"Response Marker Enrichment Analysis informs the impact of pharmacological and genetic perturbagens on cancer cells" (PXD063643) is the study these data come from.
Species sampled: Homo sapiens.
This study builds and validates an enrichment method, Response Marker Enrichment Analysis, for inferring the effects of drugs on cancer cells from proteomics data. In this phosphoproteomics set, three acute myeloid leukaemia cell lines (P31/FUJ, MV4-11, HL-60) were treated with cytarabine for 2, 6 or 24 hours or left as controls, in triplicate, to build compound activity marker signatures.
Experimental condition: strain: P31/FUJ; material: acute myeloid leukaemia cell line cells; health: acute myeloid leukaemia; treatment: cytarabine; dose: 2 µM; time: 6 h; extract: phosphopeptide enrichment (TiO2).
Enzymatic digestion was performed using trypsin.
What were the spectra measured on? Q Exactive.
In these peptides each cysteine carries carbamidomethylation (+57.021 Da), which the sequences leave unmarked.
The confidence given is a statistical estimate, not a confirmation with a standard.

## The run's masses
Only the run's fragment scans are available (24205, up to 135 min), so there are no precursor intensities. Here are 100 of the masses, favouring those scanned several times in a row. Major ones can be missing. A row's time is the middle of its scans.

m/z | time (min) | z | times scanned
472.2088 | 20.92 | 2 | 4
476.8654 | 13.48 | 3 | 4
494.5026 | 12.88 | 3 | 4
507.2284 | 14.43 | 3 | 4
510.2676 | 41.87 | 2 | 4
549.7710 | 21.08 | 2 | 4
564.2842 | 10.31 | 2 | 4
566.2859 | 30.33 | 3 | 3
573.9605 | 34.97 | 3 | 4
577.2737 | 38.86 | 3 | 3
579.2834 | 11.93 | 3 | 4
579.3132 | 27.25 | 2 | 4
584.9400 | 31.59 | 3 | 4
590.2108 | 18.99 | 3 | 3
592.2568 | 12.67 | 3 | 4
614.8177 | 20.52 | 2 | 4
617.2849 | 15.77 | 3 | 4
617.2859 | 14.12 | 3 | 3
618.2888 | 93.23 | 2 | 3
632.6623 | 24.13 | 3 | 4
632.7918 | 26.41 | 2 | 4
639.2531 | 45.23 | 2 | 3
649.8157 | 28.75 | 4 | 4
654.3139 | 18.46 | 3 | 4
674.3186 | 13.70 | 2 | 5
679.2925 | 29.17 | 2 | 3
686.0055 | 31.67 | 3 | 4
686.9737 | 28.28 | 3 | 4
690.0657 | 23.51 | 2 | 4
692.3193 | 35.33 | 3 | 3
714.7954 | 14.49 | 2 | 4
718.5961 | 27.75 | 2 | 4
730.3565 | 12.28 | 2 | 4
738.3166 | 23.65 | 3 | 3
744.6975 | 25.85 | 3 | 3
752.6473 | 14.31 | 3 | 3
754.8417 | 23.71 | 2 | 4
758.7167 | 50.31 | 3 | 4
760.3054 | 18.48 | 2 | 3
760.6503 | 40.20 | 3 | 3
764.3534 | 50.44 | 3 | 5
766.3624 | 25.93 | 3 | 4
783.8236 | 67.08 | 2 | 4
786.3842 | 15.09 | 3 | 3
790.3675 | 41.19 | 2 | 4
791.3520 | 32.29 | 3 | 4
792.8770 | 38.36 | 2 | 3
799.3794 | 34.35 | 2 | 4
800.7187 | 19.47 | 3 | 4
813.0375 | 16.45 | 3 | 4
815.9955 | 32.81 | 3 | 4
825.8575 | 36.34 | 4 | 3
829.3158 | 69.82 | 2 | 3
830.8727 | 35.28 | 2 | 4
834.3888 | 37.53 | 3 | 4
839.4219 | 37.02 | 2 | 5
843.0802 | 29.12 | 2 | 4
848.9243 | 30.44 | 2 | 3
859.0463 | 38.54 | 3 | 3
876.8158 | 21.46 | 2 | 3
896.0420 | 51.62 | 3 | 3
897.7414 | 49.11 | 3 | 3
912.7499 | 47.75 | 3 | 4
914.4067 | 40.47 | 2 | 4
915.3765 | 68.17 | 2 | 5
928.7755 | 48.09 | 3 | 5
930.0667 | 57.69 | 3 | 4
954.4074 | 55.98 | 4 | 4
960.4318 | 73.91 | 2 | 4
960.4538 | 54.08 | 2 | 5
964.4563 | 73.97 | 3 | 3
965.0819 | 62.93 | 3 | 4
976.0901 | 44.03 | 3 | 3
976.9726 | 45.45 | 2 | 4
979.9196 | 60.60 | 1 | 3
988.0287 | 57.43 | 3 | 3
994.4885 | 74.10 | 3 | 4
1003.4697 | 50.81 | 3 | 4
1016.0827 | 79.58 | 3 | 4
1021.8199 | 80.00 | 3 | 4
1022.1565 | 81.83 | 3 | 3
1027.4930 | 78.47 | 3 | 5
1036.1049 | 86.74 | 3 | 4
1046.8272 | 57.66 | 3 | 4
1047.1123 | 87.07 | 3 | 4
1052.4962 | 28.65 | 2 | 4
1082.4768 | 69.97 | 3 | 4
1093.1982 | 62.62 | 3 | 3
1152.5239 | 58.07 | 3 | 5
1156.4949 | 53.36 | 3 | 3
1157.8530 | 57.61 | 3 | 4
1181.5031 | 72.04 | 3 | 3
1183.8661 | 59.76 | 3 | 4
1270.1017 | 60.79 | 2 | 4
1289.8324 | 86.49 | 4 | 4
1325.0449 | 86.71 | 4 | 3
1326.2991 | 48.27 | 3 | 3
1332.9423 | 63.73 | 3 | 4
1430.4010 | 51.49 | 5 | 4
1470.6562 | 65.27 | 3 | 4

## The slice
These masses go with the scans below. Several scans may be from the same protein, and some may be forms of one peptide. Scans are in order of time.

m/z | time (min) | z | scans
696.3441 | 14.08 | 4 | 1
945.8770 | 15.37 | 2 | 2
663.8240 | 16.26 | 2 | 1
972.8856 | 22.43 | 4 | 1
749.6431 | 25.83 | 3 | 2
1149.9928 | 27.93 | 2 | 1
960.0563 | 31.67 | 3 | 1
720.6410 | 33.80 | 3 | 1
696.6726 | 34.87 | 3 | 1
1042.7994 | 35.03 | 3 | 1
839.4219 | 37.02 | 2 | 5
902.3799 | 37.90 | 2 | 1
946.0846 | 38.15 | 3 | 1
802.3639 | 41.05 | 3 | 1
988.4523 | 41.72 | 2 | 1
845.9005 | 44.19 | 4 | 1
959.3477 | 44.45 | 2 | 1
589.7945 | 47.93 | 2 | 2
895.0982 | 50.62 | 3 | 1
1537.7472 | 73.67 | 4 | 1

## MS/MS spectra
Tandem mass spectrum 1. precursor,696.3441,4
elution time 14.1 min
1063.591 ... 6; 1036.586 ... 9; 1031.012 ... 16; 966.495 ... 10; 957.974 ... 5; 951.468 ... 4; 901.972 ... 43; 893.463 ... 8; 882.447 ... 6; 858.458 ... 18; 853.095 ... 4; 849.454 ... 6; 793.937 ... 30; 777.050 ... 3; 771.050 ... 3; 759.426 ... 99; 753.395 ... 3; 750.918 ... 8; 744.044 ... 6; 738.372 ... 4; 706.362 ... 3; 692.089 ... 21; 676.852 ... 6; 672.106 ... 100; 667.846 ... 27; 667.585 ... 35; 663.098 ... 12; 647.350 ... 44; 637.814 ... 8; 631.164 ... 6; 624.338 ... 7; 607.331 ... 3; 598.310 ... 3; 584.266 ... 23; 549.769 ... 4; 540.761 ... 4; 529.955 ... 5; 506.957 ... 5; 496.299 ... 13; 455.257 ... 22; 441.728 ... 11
Candidate: RPNKQEESES(ph)PVERPLKENPPNK, 0.90
Peaks accounted for:
441.728,b7++
455.257,y4
496.299,b4
540.761,b9-H2O++
549.769,b9++
584.266,b10-H3PO4++
607.331,b5-NH3
692.089,p-NH3++++
750.918,y13-NH3++
753.395,b6
759.426,y13++
793.937,y14-H3PO4++
858.458,y15-H3PO4++
882.447,b7
901.972,y16-H3PO4++
951.468,b8-H2O
966.495,y17-H3PO4++
1031.012,y18-H3PO4++
1036.586,y9

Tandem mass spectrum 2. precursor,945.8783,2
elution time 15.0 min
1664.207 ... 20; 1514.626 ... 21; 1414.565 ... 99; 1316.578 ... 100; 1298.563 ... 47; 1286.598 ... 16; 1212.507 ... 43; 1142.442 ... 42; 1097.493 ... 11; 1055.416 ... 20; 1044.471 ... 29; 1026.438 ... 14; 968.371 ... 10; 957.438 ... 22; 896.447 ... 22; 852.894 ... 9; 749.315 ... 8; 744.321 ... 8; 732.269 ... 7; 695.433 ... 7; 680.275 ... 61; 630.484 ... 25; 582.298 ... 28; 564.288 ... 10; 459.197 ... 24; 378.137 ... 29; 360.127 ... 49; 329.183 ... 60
Candidate: M(ox)ETVSNASSSSNPSS(ph)PGR, 0.70; M(ox)ETVSNASSSSNPS(ph)SPGR, 0.20
The site of the modification is ambiguous.
Peaks accounted for (best match):
360.127,b3-H2O
378.137,b3
459.197,b4-H2O
582.298,y6-H3PO4
680.275,y6
749.315,b7
957.438,y10-H3PO4
968.371,y9
1044.471,y11-H3PO4
1055.416,y10
1142.442,y11
1316.578,y14-H3PO4
1414.565,y14

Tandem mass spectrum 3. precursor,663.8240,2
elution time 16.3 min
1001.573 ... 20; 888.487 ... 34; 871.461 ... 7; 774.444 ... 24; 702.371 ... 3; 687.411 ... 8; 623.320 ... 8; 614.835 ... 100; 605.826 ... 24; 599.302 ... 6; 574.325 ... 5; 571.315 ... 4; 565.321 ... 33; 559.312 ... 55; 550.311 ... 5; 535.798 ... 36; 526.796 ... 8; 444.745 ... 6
Candidate: SAS(ph)LNSKPSSLR, 0.95
Peaks accounted for:
444.745,y8++
535.798,y10-H3PO4++
559.312,y5
571.315,y11-H3PO4++
614.835,p-H3PO4++
687.411,y6
774.444,y7
871.461,y8-NH3
888.487,y8
1001.573,y9

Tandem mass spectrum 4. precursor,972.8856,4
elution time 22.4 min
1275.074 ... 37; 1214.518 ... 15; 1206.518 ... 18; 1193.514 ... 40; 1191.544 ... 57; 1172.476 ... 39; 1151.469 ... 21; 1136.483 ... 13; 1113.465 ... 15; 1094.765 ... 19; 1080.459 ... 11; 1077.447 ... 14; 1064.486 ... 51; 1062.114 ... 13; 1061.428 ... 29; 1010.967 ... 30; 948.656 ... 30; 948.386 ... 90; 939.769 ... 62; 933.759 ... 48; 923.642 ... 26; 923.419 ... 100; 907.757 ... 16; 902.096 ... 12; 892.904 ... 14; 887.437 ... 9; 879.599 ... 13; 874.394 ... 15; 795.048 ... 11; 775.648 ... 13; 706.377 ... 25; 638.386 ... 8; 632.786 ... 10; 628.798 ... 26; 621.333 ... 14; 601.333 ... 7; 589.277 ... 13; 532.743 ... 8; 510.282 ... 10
Candidate: FKPHPS(ph)NM(ox)MSKLSS(ph)EDEEEDEAEDDQSEASGKK at M+1, 0.10; FKPHPSNM(ox)MS(ph)KLSS(ph)EDEEEDEAEDDQSEASGKK at M+1, 0.10; FKPHPS(ph)NM(ox)MSKLS(ph)SEDEEEDEAEDDQSEASGKK at M+1, 0.10; FKPHPSNM(ox)MS(ph)KLS(ph)SEDEEEDEAEDDQSEASGKK at M+1, 0.10
The site of the modification is ambiguous.
Peaks accounted for (best match):
510.282,b4
532.743,y10++
601.333,y6-H2O
632.786,y12++
706.377,y7
948.386,y17++
1064.486,y10

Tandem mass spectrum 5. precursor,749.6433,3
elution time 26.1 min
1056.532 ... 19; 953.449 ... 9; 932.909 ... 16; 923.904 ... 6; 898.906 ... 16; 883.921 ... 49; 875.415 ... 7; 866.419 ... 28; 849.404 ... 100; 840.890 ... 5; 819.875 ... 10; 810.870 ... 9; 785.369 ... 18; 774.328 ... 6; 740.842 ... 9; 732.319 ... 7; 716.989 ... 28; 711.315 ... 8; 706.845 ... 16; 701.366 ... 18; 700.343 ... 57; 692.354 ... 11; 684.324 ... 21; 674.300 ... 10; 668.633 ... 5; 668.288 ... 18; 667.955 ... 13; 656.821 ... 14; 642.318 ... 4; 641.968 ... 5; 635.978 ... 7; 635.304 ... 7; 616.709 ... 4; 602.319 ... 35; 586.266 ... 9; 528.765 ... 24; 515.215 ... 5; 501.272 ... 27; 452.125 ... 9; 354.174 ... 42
Candidate: FHS(ph)PSTTWS(ph)PNKDTPQEK, 0.75; FHS(ph)PSTT(ph)WSPNKDTPQEK, 0.10
The site of the modification is ambiguous.
Peaks accounted for (best match):
452.125,b3
501.272,y4
528.765,y9++
602.319,y5
706.845,y12-H3PO4++
716.989,p-H3PO4+++
774.328,b13-H3PO4++
849.404,y15-H3PO4++
932.909,y16-H3PO4++
1056.532,y9

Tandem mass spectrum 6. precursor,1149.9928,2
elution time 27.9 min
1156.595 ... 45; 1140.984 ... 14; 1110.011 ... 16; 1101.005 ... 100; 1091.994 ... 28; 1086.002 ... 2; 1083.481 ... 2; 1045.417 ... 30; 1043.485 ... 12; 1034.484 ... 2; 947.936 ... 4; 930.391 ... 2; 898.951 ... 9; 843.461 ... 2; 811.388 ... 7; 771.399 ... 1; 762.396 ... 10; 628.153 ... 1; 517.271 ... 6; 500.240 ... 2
Candidate: DSSDSADGRAT(ph)PSENLVPSSAR, 0.90
Peaks accounted for:
517.271,y5
762.396,y15-H3PO4++
811.388,y15++
843.461,y8
898.951,y18-H3PO4++
947.936,y18++
1043.485,y21-H3PO4++
1045.417,b11-H3PO4
1083.481,y21-H2O++
1101.005,p-H3PO4++
1140.984,p-H2O++
1156.595,y11

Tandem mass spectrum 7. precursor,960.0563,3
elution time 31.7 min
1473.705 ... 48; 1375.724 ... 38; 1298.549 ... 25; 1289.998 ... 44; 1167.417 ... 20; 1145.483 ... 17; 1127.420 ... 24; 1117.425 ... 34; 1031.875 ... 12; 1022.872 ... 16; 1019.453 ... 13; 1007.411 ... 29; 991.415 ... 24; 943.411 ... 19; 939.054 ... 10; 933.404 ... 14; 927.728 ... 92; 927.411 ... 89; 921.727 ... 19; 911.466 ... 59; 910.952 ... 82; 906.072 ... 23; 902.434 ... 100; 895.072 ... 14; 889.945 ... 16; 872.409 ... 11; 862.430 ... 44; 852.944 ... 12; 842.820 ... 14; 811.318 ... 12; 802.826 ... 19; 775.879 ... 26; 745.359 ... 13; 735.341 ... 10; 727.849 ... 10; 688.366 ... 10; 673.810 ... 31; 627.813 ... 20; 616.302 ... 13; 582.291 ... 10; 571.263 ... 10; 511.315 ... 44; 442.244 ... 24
Candidate: GRLDSSEM(ox)DHSENEDY(ph)TMSSPLPGK, 0.25; GRLDSSEMDHS(ph)ENEDYTM(ox)SSPLPGK, 0.25; GRLDSSEM(ox)DHSENEDYT(ph)MSSPLPGK, 0.20; GRLDSSEM(ox)DHSENEDYTMSS(ph)PLPGK, 0.15
The site of the modification is ambiguous.
Peaks accounted for (best match):
442.244,b4
511.315,y5
616.302,b6
745.359,b7
927.411,p-H3PO4+++
943.411,b9-CH4SO
1007.411,b9
1022.872,b17-H2O++
1031.875,b17++
1127.420,b10-NH3

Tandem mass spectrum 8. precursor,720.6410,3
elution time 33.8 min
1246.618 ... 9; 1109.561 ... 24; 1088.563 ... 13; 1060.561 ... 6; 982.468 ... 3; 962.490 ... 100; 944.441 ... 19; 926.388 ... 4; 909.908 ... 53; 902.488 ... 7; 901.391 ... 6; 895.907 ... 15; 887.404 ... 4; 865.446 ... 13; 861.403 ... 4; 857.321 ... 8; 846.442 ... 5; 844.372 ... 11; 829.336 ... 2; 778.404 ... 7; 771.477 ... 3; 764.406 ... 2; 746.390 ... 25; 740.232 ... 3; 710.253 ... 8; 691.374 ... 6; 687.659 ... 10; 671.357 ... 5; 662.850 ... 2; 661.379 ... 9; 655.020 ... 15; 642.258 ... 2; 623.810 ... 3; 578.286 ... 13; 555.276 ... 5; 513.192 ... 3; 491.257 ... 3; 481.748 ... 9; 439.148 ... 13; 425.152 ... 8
Candidate: SSPS(ph)TENMHFPSSISSQTR, 0.65; SSPST(ph)ENMHFPSSISSQTR, 0.30; SS(ph)PSTENMHFPSSISSQTR, 0.05
The site of the modification is ambiguous.
Peaks accounted for (best match):
481.748,y9++
491.257,y4
555.276,y10++
578.286,y5
623.810,y11++
691.374,y6
740.232,int. PS(ph)TENM
778.404,y7
861.403,y15++
865.446,y8
895.907,y16-H3PO4++
944.441,y17-H3PO4++
962.490,y9
1109.561,y10
1246.618,y11

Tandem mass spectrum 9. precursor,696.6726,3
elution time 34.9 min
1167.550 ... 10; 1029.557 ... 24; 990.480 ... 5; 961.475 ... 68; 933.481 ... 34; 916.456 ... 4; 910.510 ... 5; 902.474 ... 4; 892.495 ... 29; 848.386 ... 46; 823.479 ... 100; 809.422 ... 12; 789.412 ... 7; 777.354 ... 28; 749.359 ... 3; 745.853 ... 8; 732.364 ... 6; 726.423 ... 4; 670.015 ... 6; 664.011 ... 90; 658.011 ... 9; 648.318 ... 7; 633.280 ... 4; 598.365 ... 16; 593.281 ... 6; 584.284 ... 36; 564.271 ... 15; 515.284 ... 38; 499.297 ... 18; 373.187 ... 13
Candidate: RTDGFAEAIHS(ph)PQVAGVPR, 0.99
Peaks accounted for:
373.187,b3
499.297,y5
515.284,y10-H3PO4++
564.271,y10++
584.284,b11-H3PO4++
598.365,y6
633.280,b11++
648.318,b6
664.011,p-H3PO4+++
726.423,y7
749.359,a7
777.354,b7
809.422,y16-H3PO4++
823.479,y8
848.386,b8
892.495,y9-H3PO4
933.481,a9
961.475,b9
990.480,y9
1029.557,y10-H3PO4
1167.550,b11-H3PO4

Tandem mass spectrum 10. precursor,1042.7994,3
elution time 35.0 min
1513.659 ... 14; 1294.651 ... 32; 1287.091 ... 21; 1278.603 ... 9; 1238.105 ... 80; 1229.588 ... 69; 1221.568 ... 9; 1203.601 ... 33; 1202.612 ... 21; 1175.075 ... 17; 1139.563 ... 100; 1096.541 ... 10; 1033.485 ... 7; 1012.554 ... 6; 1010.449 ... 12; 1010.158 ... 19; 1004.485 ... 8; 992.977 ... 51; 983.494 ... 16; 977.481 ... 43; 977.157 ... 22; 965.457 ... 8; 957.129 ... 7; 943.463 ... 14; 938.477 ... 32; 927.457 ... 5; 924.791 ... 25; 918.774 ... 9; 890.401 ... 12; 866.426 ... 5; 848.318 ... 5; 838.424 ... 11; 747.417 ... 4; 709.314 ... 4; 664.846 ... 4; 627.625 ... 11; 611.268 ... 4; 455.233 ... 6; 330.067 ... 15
Candidate: TGS(ph)NIS(ph)GASSDISLDEQYKHQLEETKK at M+1, 0.55; T(ph)GSNIS(ph)GASSDISLDEQYKHQLEETKK at M+1, 0.30
The site of the modification is ambiguous.
Peaks accounted for (best match):
455.233,b5-H3PO4
747.417,y6
838.424,y13++
938.477,y15++
1012.554,y8
1139.563,y19++
1175.075,y20++
1203.601,y21++
1238.105,y22-H3PO4++
1278.603,y22-NH3++
1287.091,y22++
1294.651,y23-H3PO4++

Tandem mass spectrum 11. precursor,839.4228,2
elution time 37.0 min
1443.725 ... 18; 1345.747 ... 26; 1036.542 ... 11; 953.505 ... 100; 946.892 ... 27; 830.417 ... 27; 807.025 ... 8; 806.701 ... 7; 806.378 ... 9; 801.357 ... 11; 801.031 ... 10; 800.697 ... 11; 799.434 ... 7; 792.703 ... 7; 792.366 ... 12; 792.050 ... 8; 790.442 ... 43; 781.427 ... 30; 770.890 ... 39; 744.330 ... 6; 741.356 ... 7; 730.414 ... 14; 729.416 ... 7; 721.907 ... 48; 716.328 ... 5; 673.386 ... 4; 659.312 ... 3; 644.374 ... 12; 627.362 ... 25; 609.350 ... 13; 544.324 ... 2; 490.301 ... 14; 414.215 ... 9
Candidate: HPPVLT(ph)PPDQEVIR, 0.90
Peaks accounted for:
544.324,b5
627.362,b6-H3PO4
644.374,y5
721.907,y13-H3PO4++
770.890,y13++
830.417,p-H2O++
953.505,y8
1036.542,y9-H3PO4
1345.747,y12-H3PO4
1443.725,y12

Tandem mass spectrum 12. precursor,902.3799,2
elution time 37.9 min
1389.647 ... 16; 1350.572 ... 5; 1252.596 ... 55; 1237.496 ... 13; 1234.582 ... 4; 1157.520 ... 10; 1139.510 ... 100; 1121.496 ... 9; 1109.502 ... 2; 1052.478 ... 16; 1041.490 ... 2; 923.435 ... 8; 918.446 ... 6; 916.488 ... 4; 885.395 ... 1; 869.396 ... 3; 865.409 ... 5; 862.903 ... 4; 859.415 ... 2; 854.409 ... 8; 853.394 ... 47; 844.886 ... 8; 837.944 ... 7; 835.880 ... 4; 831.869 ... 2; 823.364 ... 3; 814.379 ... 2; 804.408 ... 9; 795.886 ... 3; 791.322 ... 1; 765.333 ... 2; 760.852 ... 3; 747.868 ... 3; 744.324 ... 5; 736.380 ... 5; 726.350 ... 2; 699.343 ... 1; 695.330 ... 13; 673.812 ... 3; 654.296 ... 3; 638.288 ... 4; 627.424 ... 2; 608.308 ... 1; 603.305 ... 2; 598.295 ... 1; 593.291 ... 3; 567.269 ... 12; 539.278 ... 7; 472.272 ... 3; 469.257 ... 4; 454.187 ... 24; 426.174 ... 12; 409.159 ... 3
Candidate: ANMHISES(ph)QQEFFR, 0.99
Peaks accounted for:
454.187,b4
469.257,y3
539.278,a5
567.269,b5
598.295,y4
654.296,b6
695.330,y11-H3PO4++
726.350,y5
744.324,y11++
760.852,y12-H3PO4++
765.333,b7-H2O
853.394,p-H3PO4++
854.409,y6
923.435,y7-H3PO4
1052.478,y8-H3PO4
1139.510,y9-H3PO4
1237.496,y9
1252.596,y10-H3PO4
1350.572,y10
1389.647,y11-H3PO4

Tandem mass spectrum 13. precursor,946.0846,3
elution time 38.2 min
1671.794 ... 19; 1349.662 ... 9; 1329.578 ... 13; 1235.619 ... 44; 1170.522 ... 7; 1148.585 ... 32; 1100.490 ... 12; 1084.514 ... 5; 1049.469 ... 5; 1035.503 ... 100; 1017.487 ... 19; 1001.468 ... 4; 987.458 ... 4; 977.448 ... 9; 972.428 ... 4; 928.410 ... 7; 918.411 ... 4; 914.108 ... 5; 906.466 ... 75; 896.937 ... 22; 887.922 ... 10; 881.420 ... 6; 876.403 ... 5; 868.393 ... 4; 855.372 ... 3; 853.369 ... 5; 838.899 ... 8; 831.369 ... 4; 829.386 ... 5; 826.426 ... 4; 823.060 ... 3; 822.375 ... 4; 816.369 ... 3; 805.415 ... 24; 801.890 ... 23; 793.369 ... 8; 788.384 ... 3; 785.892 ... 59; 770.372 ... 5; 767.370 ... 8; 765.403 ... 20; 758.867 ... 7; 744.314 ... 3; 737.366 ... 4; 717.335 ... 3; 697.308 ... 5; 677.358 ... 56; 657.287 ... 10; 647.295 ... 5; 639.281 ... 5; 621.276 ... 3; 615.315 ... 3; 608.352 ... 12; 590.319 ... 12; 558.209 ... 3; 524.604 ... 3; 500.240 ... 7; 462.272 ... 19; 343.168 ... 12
Candidate: SQSSEGVSSLSSS(ph)PSNSLETQSQSLSR, 0.80
Peaks accounted for:
462.272,y4
558.209,b6-H2O
590.319,y5
657.287,b7-H2O
677.358,y6
744.314,b8-H2O
758.867,y14-NH3++
767.370,y14++
788.384,y7-NH3
801.890,y15-H3PO4++
805.415,y7
906.466,y8
1017.487,y9-H2O
1035.503,y9
1049.469,b11
1148.585,y10
1235.619,y11
1349.662,y12

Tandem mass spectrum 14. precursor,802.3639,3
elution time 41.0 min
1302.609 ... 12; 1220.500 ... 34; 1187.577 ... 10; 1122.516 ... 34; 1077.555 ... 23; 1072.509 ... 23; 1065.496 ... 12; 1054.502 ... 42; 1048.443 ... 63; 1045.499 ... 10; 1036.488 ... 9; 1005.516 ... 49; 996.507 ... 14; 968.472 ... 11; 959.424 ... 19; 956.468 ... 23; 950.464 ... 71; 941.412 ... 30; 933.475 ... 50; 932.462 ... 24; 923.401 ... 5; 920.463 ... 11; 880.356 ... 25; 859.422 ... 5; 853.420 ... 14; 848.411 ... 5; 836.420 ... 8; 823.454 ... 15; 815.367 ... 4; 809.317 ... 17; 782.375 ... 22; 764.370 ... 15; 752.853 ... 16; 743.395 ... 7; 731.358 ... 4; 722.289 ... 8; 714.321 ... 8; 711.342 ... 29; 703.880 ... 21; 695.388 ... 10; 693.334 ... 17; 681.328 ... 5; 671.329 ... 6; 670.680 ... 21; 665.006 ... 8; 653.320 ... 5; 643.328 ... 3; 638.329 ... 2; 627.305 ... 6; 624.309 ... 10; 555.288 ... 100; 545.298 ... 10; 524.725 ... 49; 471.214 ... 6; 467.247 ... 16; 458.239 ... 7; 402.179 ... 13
Candidate: LCQPQSTGSLLGDPAASS(ph)PPGER, 0.98
Peaks accounted for:
402.179,b3
458.239,y4
524.725,y10++
555.288,y5
624.309,y6-H3PO4
711.342,y7-H3PO4
714.321,b6
722.289,y6
782.375,y8-H3PO4
809.317,y7
815.367,b7
853.420,y9-H3PO4
880.356,y8
941.412,b9-H2O
950.464,y10-H3PO4
959.424,b9
1048.443,y10
1054.502,b10-H2O
1065.496,y11-H3PO4
1072.509,b10
1122.516,y12-H3PO4
1220.500,y12

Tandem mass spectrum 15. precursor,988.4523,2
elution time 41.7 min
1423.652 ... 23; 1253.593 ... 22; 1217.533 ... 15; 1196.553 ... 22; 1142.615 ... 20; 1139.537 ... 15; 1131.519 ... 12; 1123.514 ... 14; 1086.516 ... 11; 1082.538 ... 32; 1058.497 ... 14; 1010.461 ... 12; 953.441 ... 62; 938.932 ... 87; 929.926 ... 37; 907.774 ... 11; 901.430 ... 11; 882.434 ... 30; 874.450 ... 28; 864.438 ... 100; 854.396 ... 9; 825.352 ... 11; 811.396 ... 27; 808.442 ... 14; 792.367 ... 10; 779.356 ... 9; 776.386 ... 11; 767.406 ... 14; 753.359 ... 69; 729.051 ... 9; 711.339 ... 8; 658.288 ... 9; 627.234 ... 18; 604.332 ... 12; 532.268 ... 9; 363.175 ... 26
Candidate: VS(ph)PATRSDTVATMM(ox)REK, 0.25; VSPATRS(ph)DTVATM(ox)MREK, 0.25; VS(ph)PATRSDTVATM(ox)MREK, 0.15; VSPAT(ph)RSDTVATM(ox)MREK, 0.10
The site of the modification is ambiguous.
Peaks accounted for (best match):
779.356,b7
811.396,y6
882.434,y7
929.926,y16-H2O++
938.932,y16++
1082.538,y9
1423.652,y12-NH3

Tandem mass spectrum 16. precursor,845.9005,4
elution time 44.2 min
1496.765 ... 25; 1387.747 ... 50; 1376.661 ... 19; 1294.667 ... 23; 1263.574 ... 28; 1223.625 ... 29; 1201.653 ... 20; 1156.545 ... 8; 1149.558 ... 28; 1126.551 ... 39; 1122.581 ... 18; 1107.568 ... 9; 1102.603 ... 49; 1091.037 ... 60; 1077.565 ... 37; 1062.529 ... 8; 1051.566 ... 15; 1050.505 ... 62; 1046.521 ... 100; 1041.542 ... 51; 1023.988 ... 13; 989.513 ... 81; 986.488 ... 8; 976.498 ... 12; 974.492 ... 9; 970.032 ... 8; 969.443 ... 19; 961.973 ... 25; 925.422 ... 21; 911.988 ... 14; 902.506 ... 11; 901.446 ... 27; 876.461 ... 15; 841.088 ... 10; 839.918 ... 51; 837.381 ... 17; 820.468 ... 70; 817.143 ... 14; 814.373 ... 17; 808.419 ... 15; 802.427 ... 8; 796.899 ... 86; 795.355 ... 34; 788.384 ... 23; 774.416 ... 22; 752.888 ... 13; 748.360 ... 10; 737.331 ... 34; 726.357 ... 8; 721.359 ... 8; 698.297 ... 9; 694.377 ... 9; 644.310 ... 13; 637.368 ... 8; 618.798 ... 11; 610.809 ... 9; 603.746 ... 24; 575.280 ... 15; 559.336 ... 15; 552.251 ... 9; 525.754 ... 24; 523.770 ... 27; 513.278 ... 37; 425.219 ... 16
Candidate: GNHVIRDEEVSS(ph)ADISSSSEVISQHLVSYR, 0.75; GNHVIRDEEVS(ph)SADISSSSEVISQHLVSYR, 0.10
The site of the modification is ambiguous.
Peaks accounted for (best match):
425.219,y3
525.754,b9++
575.280,b10++
618.798,b11++
637.368,y5
752.888,y13++
774.416,y6
839.918,y15++
989.513,y8
1023.988,y19-H3PO4++
1050.505,b9
1102.603,y9
1149.558,b10
1201.653,y10
1376.661,b13-H3PO4

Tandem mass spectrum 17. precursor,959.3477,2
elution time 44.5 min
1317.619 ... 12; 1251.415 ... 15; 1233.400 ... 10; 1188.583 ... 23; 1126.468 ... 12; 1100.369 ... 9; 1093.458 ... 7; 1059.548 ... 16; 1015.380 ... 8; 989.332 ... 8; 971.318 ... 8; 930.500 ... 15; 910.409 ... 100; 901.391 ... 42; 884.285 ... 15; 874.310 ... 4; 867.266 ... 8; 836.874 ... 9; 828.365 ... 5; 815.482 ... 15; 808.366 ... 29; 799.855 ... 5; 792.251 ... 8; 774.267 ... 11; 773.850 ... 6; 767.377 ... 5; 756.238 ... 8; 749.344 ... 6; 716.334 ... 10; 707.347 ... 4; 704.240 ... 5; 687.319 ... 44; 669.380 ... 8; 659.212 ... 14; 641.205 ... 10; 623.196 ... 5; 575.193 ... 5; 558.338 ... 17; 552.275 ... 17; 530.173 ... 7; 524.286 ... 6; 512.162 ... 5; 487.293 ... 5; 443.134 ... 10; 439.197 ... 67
Candidate: unknown

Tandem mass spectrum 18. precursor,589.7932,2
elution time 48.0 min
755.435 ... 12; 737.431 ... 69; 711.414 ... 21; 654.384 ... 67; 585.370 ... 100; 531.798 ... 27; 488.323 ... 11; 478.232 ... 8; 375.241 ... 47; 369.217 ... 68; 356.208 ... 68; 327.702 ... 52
Candidate: (pyro)-QITTS(ph)PITVR, 0.90
Peaks accounted for:
327.702,y6-H3PO4++
375.241,y3
488.323,y4
585.370,y5
654.384,y6-H3PO4
755.435,y7-H3PO4

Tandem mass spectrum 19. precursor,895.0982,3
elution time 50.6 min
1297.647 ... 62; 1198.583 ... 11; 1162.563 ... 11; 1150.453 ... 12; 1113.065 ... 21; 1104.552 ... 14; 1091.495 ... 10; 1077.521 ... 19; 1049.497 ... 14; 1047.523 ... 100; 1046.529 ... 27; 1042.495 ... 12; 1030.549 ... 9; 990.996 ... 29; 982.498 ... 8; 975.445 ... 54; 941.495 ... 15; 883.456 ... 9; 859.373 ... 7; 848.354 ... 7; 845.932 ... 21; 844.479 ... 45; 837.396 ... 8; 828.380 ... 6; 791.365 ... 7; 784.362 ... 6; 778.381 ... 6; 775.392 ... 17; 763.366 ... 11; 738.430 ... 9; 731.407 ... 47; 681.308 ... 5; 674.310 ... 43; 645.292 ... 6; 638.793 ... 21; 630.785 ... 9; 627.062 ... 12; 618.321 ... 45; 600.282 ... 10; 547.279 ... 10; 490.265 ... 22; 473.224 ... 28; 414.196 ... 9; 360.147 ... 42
Candidate: TEELIES(ph)PKLESSEGEIIQTVDR at M+1, 0.30; TEELIESPKLESS(ph)EGEIIQTVDR at M+1, 0.30; TEELIESPKLES(ph)SEGEIIQTVDR at M+1, 0.25
The site of the modification is ambiguous.
Peaks accounted for (best match):
360.147,b3
473.224,b4
490.265,y4
618.321,y5
731.407,y6
784.362,b7-H3PO4
844.479,y7
1030.549,y9
1113.065,y20-H3PO4++

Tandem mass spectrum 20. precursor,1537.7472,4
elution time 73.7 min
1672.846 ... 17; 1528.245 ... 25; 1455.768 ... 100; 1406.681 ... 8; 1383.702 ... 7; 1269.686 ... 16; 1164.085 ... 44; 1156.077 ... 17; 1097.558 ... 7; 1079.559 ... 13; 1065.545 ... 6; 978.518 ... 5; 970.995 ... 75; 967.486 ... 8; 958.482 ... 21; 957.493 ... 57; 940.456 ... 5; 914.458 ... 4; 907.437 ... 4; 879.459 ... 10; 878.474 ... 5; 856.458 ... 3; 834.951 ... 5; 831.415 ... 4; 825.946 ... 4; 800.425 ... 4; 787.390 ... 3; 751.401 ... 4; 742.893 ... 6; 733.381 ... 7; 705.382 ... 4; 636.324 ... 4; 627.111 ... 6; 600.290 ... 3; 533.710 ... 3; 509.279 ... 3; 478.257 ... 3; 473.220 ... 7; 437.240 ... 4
Candidate: unassigned

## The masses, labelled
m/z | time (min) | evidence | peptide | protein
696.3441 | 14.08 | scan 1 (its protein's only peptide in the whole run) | RPNKQEESES(ph)PVERPLKENPPNK | SRPK1 (rests on one peptide)
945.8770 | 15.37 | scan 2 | M(ox)ETVSNASSSSNPSS(ph)PGR (site uncertain) | PDS5B
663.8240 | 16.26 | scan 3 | SAS(ph)LNSKPSSLR | IRAG2
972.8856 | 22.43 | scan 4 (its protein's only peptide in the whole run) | FKPHPS(ph)NM(ox)MSKLSS(ph)EDEEEDEAEDDQSEASGKK at M+1 (only a guess) | NGDN, if the peptide is right (rests on one peptide)
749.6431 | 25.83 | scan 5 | FHS(ph)PSTTWS(ph)PNKDTPQEK (site uncertain) | SCAF11
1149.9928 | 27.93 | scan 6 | DSSDSADGRAT(ph)PSENLVPSSAR | CPSF7
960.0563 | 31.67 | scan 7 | GRLDSSEM(ox)DHSENEDY(ph)TMSSPLPGK (only a guess) | PDS5B, if the peptide is right
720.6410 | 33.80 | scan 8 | SSPS(ph)TENMHFPSSISSQTR (site uncertain) | DENND4A
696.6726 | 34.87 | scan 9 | RTDGFAEAIHS(ph)PQVAGVPR | TPR
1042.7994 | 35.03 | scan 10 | TGS(ph)NIS(ph)GASSDISLDEQYKHQLEETKK at M+1 (site uncertain) | OSBP
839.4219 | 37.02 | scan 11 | HPPVLT(ph)PPDQEVIR | PRKCB
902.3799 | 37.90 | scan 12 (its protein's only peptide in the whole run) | ANMHISES(ph)QQEFFR | C1orf21 (rests on one peptide)
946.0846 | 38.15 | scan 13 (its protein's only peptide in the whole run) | SQSSEGVSSLSSS(ph)PSNSLETQSQSLSR (uncertain) | UBE4B, if the peptide is right (rests on one peptide)
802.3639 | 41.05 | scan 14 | LCQPQSTGSLLGDPAASS(ph)PPGER | ELL
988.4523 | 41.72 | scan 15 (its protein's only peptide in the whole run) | VS(ph)PATRSDTVATMM(ox)REK (only a guess) | SHANK2, if the peptide is right (rests on one peptide)
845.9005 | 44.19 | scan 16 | GNHVIRDEEVSS(ph)ADISSSSEVISQHLVSYR (uncertain) | TPR, if the peptide is right
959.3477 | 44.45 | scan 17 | unknown | -
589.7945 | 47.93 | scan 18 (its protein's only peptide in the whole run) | (pyro)-QITTS(ph)PITVR | LATS1 (rests on one peptide)
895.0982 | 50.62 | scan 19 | TEELIES(ph)PKLESSEGEIIQTVDR at M+1 (site uncertain) | SCAF11
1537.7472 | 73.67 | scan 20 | unknown | -

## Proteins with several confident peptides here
- Scans 5 and 19: 2 peptides of Protein SCAF11 (SCAF11, Q99590). These scans cover residues 602-624 and 794-811 of its 1463 residues.